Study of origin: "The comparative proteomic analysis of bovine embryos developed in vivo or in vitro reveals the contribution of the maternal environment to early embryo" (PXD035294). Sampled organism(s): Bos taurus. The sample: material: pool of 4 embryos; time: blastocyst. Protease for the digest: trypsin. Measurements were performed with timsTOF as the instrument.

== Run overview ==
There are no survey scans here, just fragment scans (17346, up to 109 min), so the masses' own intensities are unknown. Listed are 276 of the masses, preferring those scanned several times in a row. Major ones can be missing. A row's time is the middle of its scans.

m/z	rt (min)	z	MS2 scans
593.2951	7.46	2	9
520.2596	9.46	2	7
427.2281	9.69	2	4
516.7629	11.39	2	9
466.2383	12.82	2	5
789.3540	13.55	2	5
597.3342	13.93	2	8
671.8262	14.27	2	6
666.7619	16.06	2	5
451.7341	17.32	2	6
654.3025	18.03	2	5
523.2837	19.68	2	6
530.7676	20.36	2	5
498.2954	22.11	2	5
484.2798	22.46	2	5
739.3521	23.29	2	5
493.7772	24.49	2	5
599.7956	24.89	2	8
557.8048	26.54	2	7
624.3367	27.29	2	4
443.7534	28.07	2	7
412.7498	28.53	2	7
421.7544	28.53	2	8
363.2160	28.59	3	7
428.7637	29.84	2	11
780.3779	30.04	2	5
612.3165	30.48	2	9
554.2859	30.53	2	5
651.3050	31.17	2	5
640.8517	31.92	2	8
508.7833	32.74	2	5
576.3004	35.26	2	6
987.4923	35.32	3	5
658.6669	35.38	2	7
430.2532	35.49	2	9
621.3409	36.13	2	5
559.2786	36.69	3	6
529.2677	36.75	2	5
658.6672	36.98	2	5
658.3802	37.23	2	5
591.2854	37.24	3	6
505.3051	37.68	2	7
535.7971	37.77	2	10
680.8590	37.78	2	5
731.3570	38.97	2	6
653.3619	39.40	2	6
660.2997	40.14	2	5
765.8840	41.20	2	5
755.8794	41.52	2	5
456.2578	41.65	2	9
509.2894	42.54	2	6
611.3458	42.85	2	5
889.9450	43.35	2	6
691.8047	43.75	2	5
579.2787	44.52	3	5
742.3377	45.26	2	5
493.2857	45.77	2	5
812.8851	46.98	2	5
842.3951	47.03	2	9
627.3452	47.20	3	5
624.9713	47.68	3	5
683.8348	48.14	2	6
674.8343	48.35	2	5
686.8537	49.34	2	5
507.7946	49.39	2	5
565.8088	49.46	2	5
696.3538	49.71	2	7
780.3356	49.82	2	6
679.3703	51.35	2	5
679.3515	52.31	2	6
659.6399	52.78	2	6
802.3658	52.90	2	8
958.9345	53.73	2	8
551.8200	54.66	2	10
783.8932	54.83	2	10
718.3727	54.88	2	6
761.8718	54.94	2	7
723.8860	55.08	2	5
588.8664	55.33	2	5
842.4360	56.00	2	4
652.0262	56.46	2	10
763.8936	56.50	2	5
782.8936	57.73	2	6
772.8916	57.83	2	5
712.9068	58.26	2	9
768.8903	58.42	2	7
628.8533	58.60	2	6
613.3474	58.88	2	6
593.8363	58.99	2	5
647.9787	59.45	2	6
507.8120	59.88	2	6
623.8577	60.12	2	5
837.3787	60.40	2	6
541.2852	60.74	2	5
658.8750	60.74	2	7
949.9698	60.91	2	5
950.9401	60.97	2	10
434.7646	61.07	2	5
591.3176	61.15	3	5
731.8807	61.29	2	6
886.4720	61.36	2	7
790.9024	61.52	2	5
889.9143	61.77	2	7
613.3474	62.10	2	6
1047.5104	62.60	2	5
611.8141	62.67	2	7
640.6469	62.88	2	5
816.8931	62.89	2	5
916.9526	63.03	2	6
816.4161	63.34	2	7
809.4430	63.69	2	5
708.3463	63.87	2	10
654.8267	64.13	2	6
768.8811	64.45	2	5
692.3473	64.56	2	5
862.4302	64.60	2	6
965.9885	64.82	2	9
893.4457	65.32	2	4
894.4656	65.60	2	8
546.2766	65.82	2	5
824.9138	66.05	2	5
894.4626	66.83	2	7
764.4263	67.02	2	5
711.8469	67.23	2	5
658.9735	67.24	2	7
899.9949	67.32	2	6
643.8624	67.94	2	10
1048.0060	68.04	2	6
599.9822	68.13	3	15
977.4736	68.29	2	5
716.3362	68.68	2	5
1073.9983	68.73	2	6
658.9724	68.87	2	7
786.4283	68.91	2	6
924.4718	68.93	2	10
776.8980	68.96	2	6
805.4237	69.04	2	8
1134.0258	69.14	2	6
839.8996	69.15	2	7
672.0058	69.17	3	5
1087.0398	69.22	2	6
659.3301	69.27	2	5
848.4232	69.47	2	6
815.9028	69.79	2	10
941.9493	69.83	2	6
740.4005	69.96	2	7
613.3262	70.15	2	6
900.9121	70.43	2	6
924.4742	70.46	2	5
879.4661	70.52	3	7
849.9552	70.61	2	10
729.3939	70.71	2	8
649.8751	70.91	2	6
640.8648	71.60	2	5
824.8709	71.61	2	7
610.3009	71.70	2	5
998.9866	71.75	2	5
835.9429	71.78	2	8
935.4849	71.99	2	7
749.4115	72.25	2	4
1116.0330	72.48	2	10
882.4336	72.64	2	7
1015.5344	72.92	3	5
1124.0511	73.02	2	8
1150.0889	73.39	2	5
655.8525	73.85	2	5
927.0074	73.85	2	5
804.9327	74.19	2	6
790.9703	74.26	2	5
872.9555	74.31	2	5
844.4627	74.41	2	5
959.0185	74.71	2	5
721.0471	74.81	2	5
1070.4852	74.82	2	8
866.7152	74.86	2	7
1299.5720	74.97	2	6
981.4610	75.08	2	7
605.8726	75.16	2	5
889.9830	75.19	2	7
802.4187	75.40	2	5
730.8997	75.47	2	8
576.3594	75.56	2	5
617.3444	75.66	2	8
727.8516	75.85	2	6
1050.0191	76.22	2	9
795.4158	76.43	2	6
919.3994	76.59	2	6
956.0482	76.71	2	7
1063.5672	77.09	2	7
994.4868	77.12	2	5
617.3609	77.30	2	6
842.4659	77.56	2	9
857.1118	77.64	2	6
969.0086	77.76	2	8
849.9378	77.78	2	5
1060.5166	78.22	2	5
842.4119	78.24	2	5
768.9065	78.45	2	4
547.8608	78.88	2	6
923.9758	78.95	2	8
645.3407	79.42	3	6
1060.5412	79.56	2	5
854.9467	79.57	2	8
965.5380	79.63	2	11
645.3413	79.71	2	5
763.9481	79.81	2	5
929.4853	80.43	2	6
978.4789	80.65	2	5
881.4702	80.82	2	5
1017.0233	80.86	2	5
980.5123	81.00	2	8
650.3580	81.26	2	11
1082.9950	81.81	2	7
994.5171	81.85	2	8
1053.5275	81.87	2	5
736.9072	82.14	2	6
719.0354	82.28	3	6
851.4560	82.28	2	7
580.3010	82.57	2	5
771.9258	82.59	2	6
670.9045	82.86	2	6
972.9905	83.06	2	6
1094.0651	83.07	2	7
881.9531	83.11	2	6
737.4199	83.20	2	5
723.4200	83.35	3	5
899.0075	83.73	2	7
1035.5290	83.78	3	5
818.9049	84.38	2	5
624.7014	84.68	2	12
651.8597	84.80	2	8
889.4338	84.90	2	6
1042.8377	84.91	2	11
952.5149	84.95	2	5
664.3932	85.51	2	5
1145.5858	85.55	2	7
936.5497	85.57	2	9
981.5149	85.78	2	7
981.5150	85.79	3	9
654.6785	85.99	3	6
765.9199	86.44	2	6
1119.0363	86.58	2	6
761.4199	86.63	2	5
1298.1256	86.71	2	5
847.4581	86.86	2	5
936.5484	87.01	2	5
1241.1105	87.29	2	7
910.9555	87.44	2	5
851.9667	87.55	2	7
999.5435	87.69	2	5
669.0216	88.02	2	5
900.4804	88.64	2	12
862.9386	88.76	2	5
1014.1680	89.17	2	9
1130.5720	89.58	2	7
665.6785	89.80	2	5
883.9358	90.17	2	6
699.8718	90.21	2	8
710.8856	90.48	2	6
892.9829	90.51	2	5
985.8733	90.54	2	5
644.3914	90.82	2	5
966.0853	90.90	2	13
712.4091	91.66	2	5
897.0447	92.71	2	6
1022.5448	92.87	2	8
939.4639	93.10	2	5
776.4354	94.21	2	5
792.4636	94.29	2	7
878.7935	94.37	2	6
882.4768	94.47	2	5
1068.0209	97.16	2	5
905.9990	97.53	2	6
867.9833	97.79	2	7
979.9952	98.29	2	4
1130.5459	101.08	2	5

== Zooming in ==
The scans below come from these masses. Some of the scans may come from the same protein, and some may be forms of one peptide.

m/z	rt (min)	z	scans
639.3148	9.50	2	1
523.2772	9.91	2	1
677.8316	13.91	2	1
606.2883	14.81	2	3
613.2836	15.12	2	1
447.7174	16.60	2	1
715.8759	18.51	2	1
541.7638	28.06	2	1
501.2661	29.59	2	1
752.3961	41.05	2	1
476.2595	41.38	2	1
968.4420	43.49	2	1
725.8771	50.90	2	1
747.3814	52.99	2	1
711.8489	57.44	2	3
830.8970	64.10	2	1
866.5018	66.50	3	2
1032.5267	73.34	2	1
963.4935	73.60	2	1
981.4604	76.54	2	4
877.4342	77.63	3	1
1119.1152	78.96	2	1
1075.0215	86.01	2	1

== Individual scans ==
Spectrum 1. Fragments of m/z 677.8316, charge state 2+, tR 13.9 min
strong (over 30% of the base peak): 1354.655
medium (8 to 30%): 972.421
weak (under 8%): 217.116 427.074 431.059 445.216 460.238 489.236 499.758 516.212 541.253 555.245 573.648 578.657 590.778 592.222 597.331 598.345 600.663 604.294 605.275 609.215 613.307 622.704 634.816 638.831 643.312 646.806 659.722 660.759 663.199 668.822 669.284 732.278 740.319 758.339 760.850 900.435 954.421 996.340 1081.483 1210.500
Interpreted peaks: y4 597.331, b6 758.339, b8 1081.483, b8 2+ 541.253, b9 2+ 590.778, b6-H2O 740.319, precursor-H2O 2+ 668.822, precursor 1354.655
Suggested sequence: [Gln->pyro-Glu]-QHLHQMWHVR (probable)
From: non-specific serine/threonine protein kinase (TRIO, A0AAA9RWB8)

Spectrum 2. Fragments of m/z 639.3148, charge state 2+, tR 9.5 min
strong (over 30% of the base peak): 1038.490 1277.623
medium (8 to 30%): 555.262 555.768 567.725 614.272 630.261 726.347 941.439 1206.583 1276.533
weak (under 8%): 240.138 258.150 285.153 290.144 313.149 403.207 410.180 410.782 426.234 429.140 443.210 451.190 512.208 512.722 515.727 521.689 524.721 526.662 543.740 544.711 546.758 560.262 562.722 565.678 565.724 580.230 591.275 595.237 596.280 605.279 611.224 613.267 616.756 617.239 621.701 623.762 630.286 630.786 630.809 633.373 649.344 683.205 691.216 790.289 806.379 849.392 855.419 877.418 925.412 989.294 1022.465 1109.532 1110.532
Interpreted peaks: y2 290.144, y5 613.267, y6 726.347, y8 941.439, y9 1038.490, y10 1109.532, y10 2+ 555.262, y11 1206.583, y3-NH3 410.180, y10-NH3 2+ 546.758, b11-NH3 2+ 543.740, precursor 1277.623, internal-PSQ 313.149, internal-PSQL 426.234
Suggested sequence: APAPSQLGEHDR (confident)
From: Zona occludens protein 1 (TJP1, A0AAA9S4Y0)

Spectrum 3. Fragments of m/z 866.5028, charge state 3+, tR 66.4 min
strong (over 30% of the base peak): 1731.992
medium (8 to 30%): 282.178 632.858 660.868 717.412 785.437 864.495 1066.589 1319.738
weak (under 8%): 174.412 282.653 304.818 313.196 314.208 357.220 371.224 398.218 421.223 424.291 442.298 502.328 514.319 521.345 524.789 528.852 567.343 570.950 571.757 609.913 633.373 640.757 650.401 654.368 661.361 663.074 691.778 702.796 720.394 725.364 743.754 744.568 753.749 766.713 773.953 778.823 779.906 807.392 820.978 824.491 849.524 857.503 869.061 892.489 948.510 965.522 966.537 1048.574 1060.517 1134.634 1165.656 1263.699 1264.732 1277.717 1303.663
Interpreted peaks: none made
Suggested sequence: unidentified

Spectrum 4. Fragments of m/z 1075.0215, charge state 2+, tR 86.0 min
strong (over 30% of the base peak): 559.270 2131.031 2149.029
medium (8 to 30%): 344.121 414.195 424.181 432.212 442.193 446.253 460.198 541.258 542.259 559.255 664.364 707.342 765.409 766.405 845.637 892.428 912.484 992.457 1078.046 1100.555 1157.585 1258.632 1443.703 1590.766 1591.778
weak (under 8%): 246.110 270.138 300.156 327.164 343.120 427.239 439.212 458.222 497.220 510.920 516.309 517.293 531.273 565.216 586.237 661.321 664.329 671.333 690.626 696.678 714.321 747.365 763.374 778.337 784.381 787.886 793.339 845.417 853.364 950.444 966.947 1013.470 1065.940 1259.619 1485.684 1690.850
Interpreted peaks: y4 446.253, y5 517.293, y6 664.364, y7 765.409, y8 912.484, y10 1100.555, y11 1157.585, y12 1258.632, y14 1443.703, y15 1590.766, y16 2+ 845.417, b5 460.198, b6 559.270, b8 763.374, b10 992.457, b15 1485.684, y10-NH3 2+ 542.259, b4-H2O 343.120, b5-H2O 442.193, b6-H2O 541.258, a6 531.273, precursor 2149.029, internal-ADL 300.156, y15 13C 1591.778
Suggested sequence: DGSTVVFGQTGSTFTFADLAK (confident)
From: E3 SUMO-protein ligase RanBP2 (RANBP2, A0A3Q1LLS4)

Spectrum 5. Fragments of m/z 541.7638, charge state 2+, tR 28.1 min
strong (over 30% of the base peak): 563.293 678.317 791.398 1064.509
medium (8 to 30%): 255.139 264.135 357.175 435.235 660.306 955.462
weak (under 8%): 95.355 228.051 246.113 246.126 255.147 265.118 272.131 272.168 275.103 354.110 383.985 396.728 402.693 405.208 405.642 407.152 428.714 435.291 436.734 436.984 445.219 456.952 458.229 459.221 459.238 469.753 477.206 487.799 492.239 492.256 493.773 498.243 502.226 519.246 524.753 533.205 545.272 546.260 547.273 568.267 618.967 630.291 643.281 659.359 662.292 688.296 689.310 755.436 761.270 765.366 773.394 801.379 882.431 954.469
Interpreted peaks: y2 272.168, y3 435.235, y4 563.293, y5 678.317, y6 791.398, y7 954.469, b3 405.208, y2-NH3 255.147, y4-NH3 546.260, y5-H2O 660.306, y6-H2O 773.394, b2-NH3 275.103, b4-H2O 502.226, b5-H2O 630.291, a2 264.135, internal-LDQ 357.175, internal-DQY 407.152
Suggested sequence: QYLDQYPR (confident)
From: Zona occludens protein 1 (TJP1, A0AAA9S4Y0)

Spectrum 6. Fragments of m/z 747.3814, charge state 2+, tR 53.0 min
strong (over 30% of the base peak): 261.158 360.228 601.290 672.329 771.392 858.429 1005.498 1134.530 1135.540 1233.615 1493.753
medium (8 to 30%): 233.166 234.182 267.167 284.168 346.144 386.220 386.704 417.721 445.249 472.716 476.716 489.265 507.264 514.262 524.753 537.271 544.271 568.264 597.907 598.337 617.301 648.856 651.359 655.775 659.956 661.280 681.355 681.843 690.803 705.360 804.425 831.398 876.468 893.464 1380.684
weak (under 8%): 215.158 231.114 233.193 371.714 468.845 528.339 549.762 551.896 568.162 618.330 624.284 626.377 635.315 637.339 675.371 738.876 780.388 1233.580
Interpreted peaks: y2 284.168, y4 514.262, y5 601.290, y6 672.329, y7 771.392, y8 858.429, y9 1005.498, y10 1134.530, y11 1233.615, y11 2+ 617.301, y12 1380.684, b2 261.158, b3 360.228, b4 489.265, b8 893.464, y12-H2O 2+ 681.843, b5-H2O 618.330, b6-H2O 705.360, b7-H2O 804.425, a2 233.166, precursor-NH3 2+ 738.876, precursor 1493.753
Suggested sequence: IFVEFSVASETHK (confident)
From: Poly(U)-binding-splicing factor PUF60 (PUF60, Q2HJG2)

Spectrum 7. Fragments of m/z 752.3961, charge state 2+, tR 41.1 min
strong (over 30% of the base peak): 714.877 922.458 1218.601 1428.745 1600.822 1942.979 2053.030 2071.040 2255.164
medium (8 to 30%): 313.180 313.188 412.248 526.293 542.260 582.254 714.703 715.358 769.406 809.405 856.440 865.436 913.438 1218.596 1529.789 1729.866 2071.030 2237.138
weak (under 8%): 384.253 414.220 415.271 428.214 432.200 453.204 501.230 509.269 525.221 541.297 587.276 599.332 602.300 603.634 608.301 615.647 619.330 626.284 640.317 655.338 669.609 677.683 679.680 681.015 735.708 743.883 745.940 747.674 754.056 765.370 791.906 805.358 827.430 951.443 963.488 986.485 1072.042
Interpreted peaks: y8 963.488, b3 313.188, b4 428.214, b5 541.297, b6 655.338, precursor-NH3 2+ 743.883
Suggested sequence: AIQDLNGRWFAGR (probable)
From: Poly(U)-binding-splicing factor PUF60 (PUF60, Q2HJG2)

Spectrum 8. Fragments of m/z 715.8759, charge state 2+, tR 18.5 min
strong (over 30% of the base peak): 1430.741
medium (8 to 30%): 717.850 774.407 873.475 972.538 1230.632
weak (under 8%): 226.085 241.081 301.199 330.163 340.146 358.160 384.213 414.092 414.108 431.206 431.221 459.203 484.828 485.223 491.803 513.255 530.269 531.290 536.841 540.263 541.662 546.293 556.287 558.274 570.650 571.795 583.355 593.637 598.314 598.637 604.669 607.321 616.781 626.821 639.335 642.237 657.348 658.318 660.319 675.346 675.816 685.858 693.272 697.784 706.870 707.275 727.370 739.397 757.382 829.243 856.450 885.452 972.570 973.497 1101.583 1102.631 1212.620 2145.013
Interpreted peaks: y4 546.293, y5 675.346, y6 774.407, y7 873.475, y8 972.538, y9 1101.583, y10 1230.632, b3 330.163, b4 459.203, b5 558.274, b6 657.348, b8 885.452, y5-NH3 658.318, y6-NH3 757.382, y7-NH3 856.450, y10-H2O 1212.620, b5-H2O 540.263, b6-H2O 639.335, precursor-H2O 2+ 706.870, precursor 1430.741, internal-VEE-H2O 340.146, internal-VEE 358.160
Suggested sequence: TVEEVVVERNEK (confident)
From: Zona occludens protein 1 (TJP1, A0AAA9S4Y0)

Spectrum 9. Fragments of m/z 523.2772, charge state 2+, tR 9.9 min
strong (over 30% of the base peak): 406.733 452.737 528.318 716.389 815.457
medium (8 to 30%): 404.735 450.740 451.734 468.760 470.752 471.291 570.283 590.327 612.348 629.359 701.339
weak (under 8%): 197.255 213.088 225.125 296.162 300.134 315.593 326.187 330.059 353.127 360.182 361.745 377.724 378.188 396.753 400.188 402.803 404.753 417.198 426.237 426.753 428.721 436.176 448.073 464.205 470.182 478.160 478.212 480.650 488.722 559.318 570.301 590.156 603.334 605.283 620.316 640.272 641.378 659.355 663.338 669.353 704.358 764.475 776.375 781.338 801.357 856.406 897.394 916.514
Interpreted peaks: y4 471.291, y5 528.318, y6 629.359, y7 716.389, y8 815.457, y9 916.514, b4 417.198, b2-H2O 213.088
Suggested sequence: ETVSTGPQVK (confident)
From: Zinc finger CCCH-type containing 18 (ZC3H18, G3MX37)

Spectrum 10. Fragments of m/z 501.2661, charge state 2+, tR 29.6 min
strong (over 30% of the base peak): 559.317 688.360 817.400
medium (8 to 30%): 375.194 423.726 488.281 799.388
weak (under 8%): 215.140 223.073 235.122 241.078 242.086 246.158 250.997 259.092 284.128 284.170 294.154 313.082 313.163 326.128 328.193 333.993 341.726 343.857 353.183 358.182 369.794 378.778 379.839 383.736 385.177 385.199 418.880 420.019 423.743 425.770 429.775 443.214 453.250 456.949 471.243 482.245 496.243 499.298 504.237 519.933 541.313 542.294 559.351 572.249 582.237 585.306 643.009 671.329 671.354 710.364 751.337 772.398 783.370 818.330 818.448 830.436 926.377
Interpreted peaks: y2 246.158, y3 375.194, y4 488.281, y5 559.317, y6 688.360, y7 817.400, b4 443.214, y5-H2O 541.313, y5-NH3 542.294, y6-NH3 671.329, y7-H2O 799.388, b5-H2O 496.243, internal-EE 259.092
Suggested sequence: ALEEALEAR (confident)
From: Myosin-10 (MYH10, Q27991)

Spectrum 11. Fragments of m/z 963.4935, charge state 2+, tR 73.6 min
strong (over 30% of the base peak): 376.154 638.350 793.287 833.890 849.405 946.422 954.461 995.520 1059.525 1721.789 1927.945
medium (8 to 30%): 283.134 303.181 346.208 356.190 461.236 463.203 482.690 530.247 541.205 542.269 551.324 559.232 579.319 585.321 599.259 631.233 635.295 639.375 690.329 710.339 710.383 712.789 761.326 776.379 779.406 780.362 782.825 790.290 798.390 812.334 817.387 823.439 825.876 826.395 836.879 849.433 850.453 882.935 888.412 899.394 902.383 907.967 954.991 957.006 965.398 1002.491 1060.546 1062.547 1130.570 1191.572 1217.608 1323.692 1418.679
Interpreted peaks: y3 303.181, y4 463.203, y6 690.329, y10 1059.525, y11 1130.570, y12 1217.608, b6 638.350, b11 995.520, b8-NH3 779.406, b9-H2O 849.433, precursor-NH3 2+ 954.991
Suggested sequence: NPAILEASAGAIQNLC[Carbamidomethyl]AGR (probable)
From: Catenin delta 1 (CTNND1, A0ABI0NUK1)

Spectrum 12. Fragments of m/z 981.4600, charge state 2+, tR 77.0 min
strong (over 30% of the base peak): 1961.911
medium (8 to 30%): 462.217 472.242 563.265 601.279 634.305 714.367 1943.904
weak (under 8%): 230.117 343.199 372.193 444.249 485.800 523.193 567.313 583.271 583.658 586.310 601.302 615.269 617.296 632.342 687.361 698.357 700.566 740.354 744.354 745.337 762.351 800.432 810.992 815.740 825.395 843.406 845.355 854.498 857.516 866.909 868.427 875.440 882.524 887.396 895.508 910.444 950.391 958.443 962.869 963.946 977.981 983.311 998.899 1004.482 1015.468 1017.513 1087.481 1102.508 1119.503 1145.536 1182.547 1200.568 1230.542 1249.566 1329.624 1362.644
Interpreted peaks: y4 462.217, y5 563.265, y6 634.305, y7 762.351, y8 875.440, y9 1004.482, y10 1119.503, y15 2+ 866.909, b2 230.117, b3 343.199, b4 472.242, b5 601.279, b6 714.367, b7 843.406, b8 958.443, b9 1087.481, b10 1200.568, y7-H2O 744.354, y7-NH3 745.337, y10-NH3 1102.508, y11-H2O 1230.542, b5-H2O 583.271, b7-H2O 825.395, b10-H2O 1182.547, a4 444.249, precursor 1961.911
Suggested sequence: TQLEELEDELQATEDAK (confident)
From: Myosin-10 (MYH10, Q27991)

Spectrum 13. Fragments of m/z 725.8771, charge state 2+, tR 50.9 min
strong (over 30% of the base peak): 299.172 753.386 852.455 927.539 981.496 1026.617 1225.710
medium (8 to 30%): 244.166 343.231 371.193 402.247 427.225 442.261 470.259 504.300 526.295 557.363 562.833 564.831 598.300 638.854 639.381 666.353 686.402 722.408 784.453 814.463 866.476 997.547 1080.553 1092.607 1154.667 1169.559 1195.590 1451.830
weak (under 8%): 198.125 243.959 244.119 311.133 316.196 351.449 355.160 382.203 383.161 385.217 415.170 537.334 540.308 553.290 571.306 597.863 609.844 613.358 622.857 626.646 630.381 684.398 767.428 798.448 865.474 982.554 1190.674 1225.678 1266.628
Interpreted peaks: y3 402.247, y5 666.353, y6 753.386, y7 852.455, y8 981.496, y10 1195.590, y10 2+ 598.300, y11 1266.628, b4 371.193, b5 470.259, y3-NH3 385.217, a5 442.261
Suggested sequence: ALADVEVSYTVQR (confident)
From: Thimet oligopeptidase (THOP1, Q1JPJ8)

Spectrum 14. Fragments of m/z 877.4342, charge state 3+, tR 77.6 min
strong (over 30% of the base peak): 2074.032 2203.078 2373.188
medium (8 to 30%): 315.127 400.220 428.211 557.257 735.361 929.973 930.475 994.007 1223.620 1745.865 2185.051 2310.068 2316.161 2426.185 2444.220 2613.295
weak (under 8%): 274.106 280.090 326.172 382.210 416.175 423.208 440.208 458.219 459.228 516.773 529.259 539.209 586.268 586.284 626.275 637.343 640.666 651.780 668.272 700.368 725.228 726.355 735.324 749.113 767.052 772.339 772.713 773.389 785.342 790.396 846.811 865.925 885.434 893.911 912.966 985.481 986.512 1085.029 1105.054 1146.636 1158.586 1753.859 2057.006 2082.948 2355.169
Interpreted peaks: y6 790.396, y10 2+ 637.343, y14 1745.865, y15 2+ 929.973, y16 2+ 994.007, y17 2074.032, y18 2203.078, y19 2316.161, y19 2+ 1158.586, y20 2373.188, y21 2444.220, b4 315.127, b5 428.211, b6 557.257, b8 772.339, b9 885.434, y6-NH3 773.389, y16-NH3 2+ 985.481, y17-NH3 2057.006, y18-H2O 2185.051, y20-H2O 2355.169, y21-H2O 2426.185, b7-H2O 626.275, a5 400.220, a6 529.259
Suggested sequence: DAAGLESQLQDTQELLQEETRQK (probable)
From: Myosin-10 (MYH10, Q27991)

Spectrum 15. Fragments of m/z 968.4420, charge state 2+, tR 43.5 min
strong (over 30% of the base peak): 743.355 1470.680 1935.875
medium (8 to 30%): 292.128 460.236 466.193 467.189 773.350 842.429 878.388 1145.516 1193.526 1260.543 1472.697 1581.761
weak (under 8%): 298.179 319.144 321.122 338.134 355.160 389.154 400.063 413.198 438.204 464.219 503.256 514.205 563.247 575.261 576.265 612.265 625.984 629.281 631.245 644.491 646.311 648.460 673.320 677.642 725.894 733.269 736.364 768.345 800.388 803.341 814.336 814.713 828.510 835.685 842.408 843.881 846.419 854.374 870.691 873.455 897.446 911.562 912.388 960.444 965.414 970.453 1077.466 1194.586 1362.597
Interpreted peaks: y4 460.236, y5 575.261, y6 646.311, y7 743.355, y8 842.429, y11 1145.516, y12 1260.543, y14 1470.680, b3 338.134, b4 466.193, b5 563.247, b8 878.388, b9 965.414, b11 1193.526, y6-NH3 629.281, b7-H2O 773.350, precursor 1935.875, internal-YQ 292.128
Suggested sequence: SSYQPIDSSEVPADPESK (confident)
From: Angiotensin II receptor associated protein (AGTRAP, F6R2U7)

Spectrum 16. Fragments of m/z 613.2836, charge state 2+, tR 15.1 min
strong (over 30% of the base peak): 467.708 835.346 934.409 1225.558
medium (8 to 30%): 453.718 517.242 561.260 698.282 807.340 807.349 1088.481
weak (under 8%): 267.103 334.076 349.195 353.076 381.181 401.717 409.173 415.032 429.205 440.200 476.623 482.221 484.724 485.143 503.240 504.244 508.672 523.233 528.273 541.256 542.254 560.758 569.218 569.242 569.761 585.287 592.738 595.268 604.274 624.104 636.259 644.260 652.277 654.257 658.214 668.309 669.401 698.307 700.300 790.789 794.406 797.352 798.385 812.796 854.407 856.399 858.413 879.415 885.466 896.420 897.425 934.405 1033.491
Interpreted peaks: y5 528.273, y6 585.287, y8 858.413, y10 1088.481, b2 267.103, b6 698.282, b7 835.346, b8 934.409, b8 2+ 467.708, b9 2+ 517.242, b10 2+ 560.758, b7-H2O 2+ 409.173, a7 807.349, precursor-H2O 2+ 604.274, b10 2+ 13C 561.260
Suggested sequence: HETWSGHVVSS (confident)
From: Calcium regulated heat stable protein 1 (CARHSP1, A0AAA9TBX6)

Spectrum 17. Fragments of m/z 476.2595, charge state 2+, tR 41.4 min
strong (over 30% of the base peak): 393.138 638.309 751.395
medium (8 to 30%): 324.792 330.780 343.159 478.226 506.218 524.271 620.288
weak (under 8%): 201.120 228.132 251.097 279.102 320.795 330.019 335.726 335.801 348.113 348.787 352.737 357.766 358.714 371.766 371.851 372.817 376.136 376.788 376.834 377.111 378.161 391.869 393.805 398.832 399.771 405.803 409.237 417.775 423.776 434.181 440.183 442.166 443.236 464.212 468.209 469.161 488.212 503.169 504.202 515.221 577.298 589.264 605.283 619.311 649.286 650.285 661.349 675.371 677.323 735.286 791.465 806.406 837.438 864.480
Interpreted peaks: y3 409.237, y4 524.271, y5 638.309, y6 751.395, y7 864.480, b2 201.120, y5-H2O 620.288, internal-IN 228.132, internal-IND 343.159, internal-DYV 378.161, internal-NDY 393.138, internal-INDY 506.218
Suggested sequence: SLINDYVK (confident)
From: Serpin A3-1 (SERPINA3-1, Q9TTE1) (or a close relative)

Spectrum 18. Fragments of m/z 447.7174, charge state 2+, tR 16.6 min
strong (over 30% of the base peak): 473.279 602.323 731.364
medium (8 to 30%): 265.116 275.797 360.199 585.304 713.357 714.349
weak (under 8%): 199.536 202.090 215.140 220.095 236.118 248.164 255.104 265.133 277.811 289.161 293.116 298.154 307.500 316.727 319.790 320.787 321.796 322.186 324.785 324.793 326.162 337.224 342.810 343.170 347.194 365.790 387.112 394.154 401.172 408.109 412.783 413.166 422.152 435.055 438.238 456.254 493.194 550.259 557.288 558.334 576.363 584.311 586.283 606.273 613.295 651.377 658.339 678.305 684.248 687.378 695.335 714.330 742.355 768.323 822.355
Interpreted peaks: y3 360.199, y4 473.279, y5 602.323, y6 731.364, b2 293.116, b3 422.152, y3-NH3 343.170, y4-NH3 456.254, y5-H2O 584.311, y5-NH3 585.304, y6-H2O 713.357, y6-NH3 714.349, a2 265.116, a3 394.154
Suggested sequence: YEEIGQR (possible); else YEIEGQR (unlikely)
The order of two neighbouring residues is in doubt.

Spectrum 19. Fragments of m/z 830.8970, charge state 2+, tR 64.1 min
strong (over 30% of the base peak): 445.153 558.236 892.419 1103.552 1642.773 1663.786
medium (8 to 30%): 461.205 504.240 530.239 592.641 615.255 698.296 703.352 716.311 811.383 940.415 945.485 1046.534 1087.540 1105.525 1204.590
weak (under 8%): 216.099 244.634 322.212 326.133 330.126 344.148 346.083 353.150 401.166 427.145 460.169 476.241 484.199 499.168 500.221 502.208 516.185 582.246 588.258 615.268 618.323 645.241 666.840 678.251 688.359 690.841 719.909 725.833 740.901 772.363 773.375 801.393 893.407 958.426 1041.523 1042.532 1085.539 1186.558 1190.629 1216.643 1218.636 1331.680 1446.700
Interpreted peaks: y4 476.241, y6 703.352, y8 945.485, y9 1046.534, y10 1103.552, y11 1216.643, y12 1331.680, y13 1446.700, b3 330.126, b4 445.153, b5 558.236, b6 615.268, b7 716.311, b9 958.426, y10-H2O 1085.539, y14-H2O 2+ 772.363, b4-H2O 427.145, b7-H2O 698.296, b8-H2O 811.383, b9-H2O 940.415, internal-DDLG 401.166
Suggested sequence: VDDDLGTIENLEEAK (confident)
From: Myosin-10 (MYH10, Q27991)

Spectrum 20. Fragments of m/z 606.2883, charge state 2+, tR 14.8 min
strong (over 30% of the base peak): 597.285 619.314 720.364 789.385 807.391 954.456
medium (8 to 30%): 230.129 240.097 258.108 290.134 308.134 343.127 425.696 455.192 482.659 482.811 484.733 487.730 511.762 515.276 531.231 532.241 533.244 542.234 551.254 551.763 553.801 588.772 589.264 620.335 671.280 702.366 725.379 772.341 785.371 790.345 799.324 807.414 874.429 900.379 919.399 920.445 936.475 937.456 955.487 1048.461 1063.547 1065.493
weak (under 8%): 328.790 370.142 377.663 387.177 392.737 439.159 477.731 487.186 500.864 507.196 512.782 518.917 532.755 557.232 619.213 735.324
Interpreted peaks: y5 619.314, y6 720.364, y7 807.391, y8 954.456, y8 2+ 477.731, b2 258.108, b9 2+ 533.244, y6-H2O 702.366, y7-H2O 789.385, y8-NH3 937.456, y9-NH3 1065.493, y9-H2O 2+ 532.755, b2-H2O 240.097, b7-H2O 799.324, b8-H2O 900.379, precursor-H2O 2+ 597.285
Suggested sequence: EQFSTSHTFK (confident)
From: E3 SUMO-protein ligase RanBP2 (RANBP2, A0A3Q1LLS4)

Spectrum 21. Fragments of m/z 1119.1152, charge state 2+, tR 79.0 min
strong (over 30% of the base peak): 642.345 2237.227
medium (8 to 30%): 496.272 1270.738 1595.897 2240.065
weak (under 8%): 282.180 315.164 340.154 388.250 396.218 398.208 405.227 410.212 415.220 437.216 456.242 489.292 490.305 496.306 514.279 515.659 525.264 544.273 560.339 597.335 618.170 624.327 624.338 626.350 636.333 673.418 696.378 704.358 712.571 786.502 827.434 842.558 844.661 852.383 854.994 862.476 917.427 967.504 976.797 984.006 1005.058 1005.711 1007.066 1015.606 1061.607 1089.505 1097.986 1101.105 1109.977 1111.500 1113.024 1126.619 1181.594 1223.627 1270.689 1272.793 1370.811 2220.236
Interpreted peaks: y3 388.250, y4 489.292, y5 560.339, y6 673.418, y7 786.502, y9 1015.606, y12 1270.738, y15 1595.897, y16 2+ 862.476, y19 2+ 1005.058, b4 415.220, b5 514.279, b6 642.345, b9 967.504, b5-H2O 496.272, b6-H2O 624.338, precursor 2237.227, internal-SVQ 315.164
Suggested sequence: VEVSVQPEVPASTQLLATIQK (confident)
From: Nucleolar protein 11 (NOL11, Q3MHH2)

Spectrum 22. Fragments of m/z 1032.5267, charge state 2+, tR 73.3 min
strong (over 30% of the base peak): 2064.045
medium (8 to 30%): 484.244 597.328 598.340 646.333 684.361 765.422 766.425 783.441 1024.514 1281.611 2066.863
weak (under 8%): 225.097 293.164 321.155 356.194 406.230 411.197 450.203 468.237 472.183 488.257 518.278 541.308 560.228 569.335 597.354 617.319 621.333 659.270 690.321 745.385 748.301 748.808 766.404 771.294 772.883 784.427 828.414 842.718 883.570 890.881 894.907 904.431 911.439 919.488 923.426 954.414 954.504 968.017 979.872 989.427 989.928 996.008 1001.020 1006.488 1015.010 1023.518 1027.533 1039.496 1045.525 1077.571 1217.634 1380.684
Interpreted peaks: y4 518.278, y5 646.333, y8 1039.496, y11 1281.611, y12 1380.684, b3 356.194, b4 484.244, b5 597.328, b6 684.361, b7 783.441, b9 954.504, b2-H2O 225.097, b7-H2O 765.422, b7-NH3 766.404, a5 569.335, precursor-H2O 2+ 1023.518
Suggested sequence: NQLQLSVGNAM[Oxidation]FVQEELK (confident)
From: Serpin A3-1 (SERPINA3-1, Q9TTE1) (or a close relative)

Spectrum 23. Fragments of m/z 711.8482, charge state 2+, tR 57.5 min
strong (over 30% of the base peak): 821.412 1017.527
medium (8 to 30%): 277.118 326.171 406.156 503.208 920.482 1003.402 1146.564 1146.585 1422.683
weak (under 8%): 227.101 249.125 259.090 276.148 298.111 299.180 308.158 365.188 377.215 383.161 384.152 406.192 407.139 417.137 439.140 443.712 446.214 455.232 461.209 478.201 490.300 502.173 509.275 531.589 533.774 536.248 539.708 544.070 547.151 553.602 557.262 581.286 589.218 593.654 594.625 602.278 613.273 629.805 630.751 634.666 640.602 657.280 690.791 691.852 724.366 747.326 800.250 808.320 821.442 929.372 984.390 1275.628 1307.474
Interpreted peaks: y6 724.366, y7 821.412, y8 920.482, y9 1017.527, y9 2+ 509.275, y10 1146.585, y11 1275.628, b2 277.118, b3 406.156, b4 503.208, b5 602.278, y11-NH3 2+ 629.805, a2 249.125, precursor 1422.683, internal-EP 227.101, internal-EE 259.090, internal-EPV-H2O 308.158, internal-EPV 326.171
Suggested sequence: FEEPVPLSYEGR (confident)
From: Zona occludens protein 1 (TJP1, A0AAA9S4Y0)

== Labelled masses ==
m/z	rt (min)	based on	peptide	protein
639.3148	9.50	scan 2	APAPSQLGEHDR	TJP1
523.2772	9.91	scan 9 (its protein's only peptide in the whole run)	ETVSTGPQVK	ZC3H18 (rests on one peptide)
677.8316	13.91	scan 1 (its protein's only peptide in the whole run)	[Gln->pyro-Glu]-QHLHQMWHVR	TRIO (rests on one peptide)
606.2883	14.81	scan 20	EQFSTSHTFK	RANBP2
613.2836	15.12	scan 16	HETWSGHVVSS	CARHSP1
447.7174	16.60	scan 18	YEEIGQR (uncertain)	-
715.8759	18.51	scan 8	TVEEVVVERNEK	TJP1
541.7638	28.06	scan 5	QYLDQYPR	TJP1
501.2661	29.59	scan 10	ALEEALEAR	MYH10
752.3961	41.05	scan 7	AIQDLNGRWFAGR	PUF60
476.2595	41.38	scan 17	SLINDYVK	SERPINA3-1 (or a close relative)
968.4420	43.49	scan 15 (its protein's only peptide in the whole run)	SSYQPIDSSEVPADPESK	AGTRAP (rests on one peptide)
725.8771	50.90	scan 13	ALADVEVSYTVQR	THOP1
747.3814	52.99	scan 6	IFVEFSVASETHK	PUF60
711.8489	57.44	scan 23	FEEPVPLSYEGR	TJP1
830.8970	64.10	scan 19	VDDDLGTIENLEEAK	MYH10
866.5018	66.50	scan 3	unknown	-
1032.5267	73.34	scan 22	NQLQLSVGNAM[Oxidation]FVQEELK	SERPINA3-1 (or a close relative)
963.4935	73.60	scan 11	NPAILEASAGAIQNLC[Carbamidomethyl]AGR	CTNND1
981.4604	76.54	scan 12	TQLEELEDELQATEDAK	MYH10
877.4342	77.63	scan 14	DAAGLESQLQDTQELLQEETRQK	MYH10
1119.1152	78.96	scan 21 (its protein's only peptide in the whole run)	VEVSVQPEVPASTQLLATIQK	NOL11 (rests on one peptide)
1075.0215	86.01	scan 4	DGSTVVFGQTGSTFTFADLAK	RANBP2

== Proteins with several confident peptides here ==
- Scans 2, 5, 8 and 23: 4 peptides of Zona occludens protein 1 (TJP1, A0AAA9S4Y0). These scans cover residues 458-469, 1214-1225, 1275-1282 and 1397-1408 of its 1855 residues.
- Scans 4 and 20: 2 peptides of E3 SUMO-protein ligase RanBP2 (RANBP2, A0A3Q1LLS4). These scans cover residues 1829-1849 and 2501-2510 of its 3117 residues.
- Scans 6 and 7: 2 peptides of Poly(U)-binding-splicing factor PUF60 (PUF60, Q2HJG2). These scans cover residues 486-511 of its 530 residues.
- Scans 10, 12, 14 and 19: 4 peptides of Myosin-10 (MYH10, Q27991). These scans cover residues 1309-1331, 1380-1394, 1491-1499 and 1546-1562 of its 1976 residues.
- Scans 17 and 22: 2 peptides of Serpin A3-1 (SERPINA3-1, Q9TTE1). These scans cover residues 125-142 and 172-179 of its 411 residues. Each could also come from a close relative.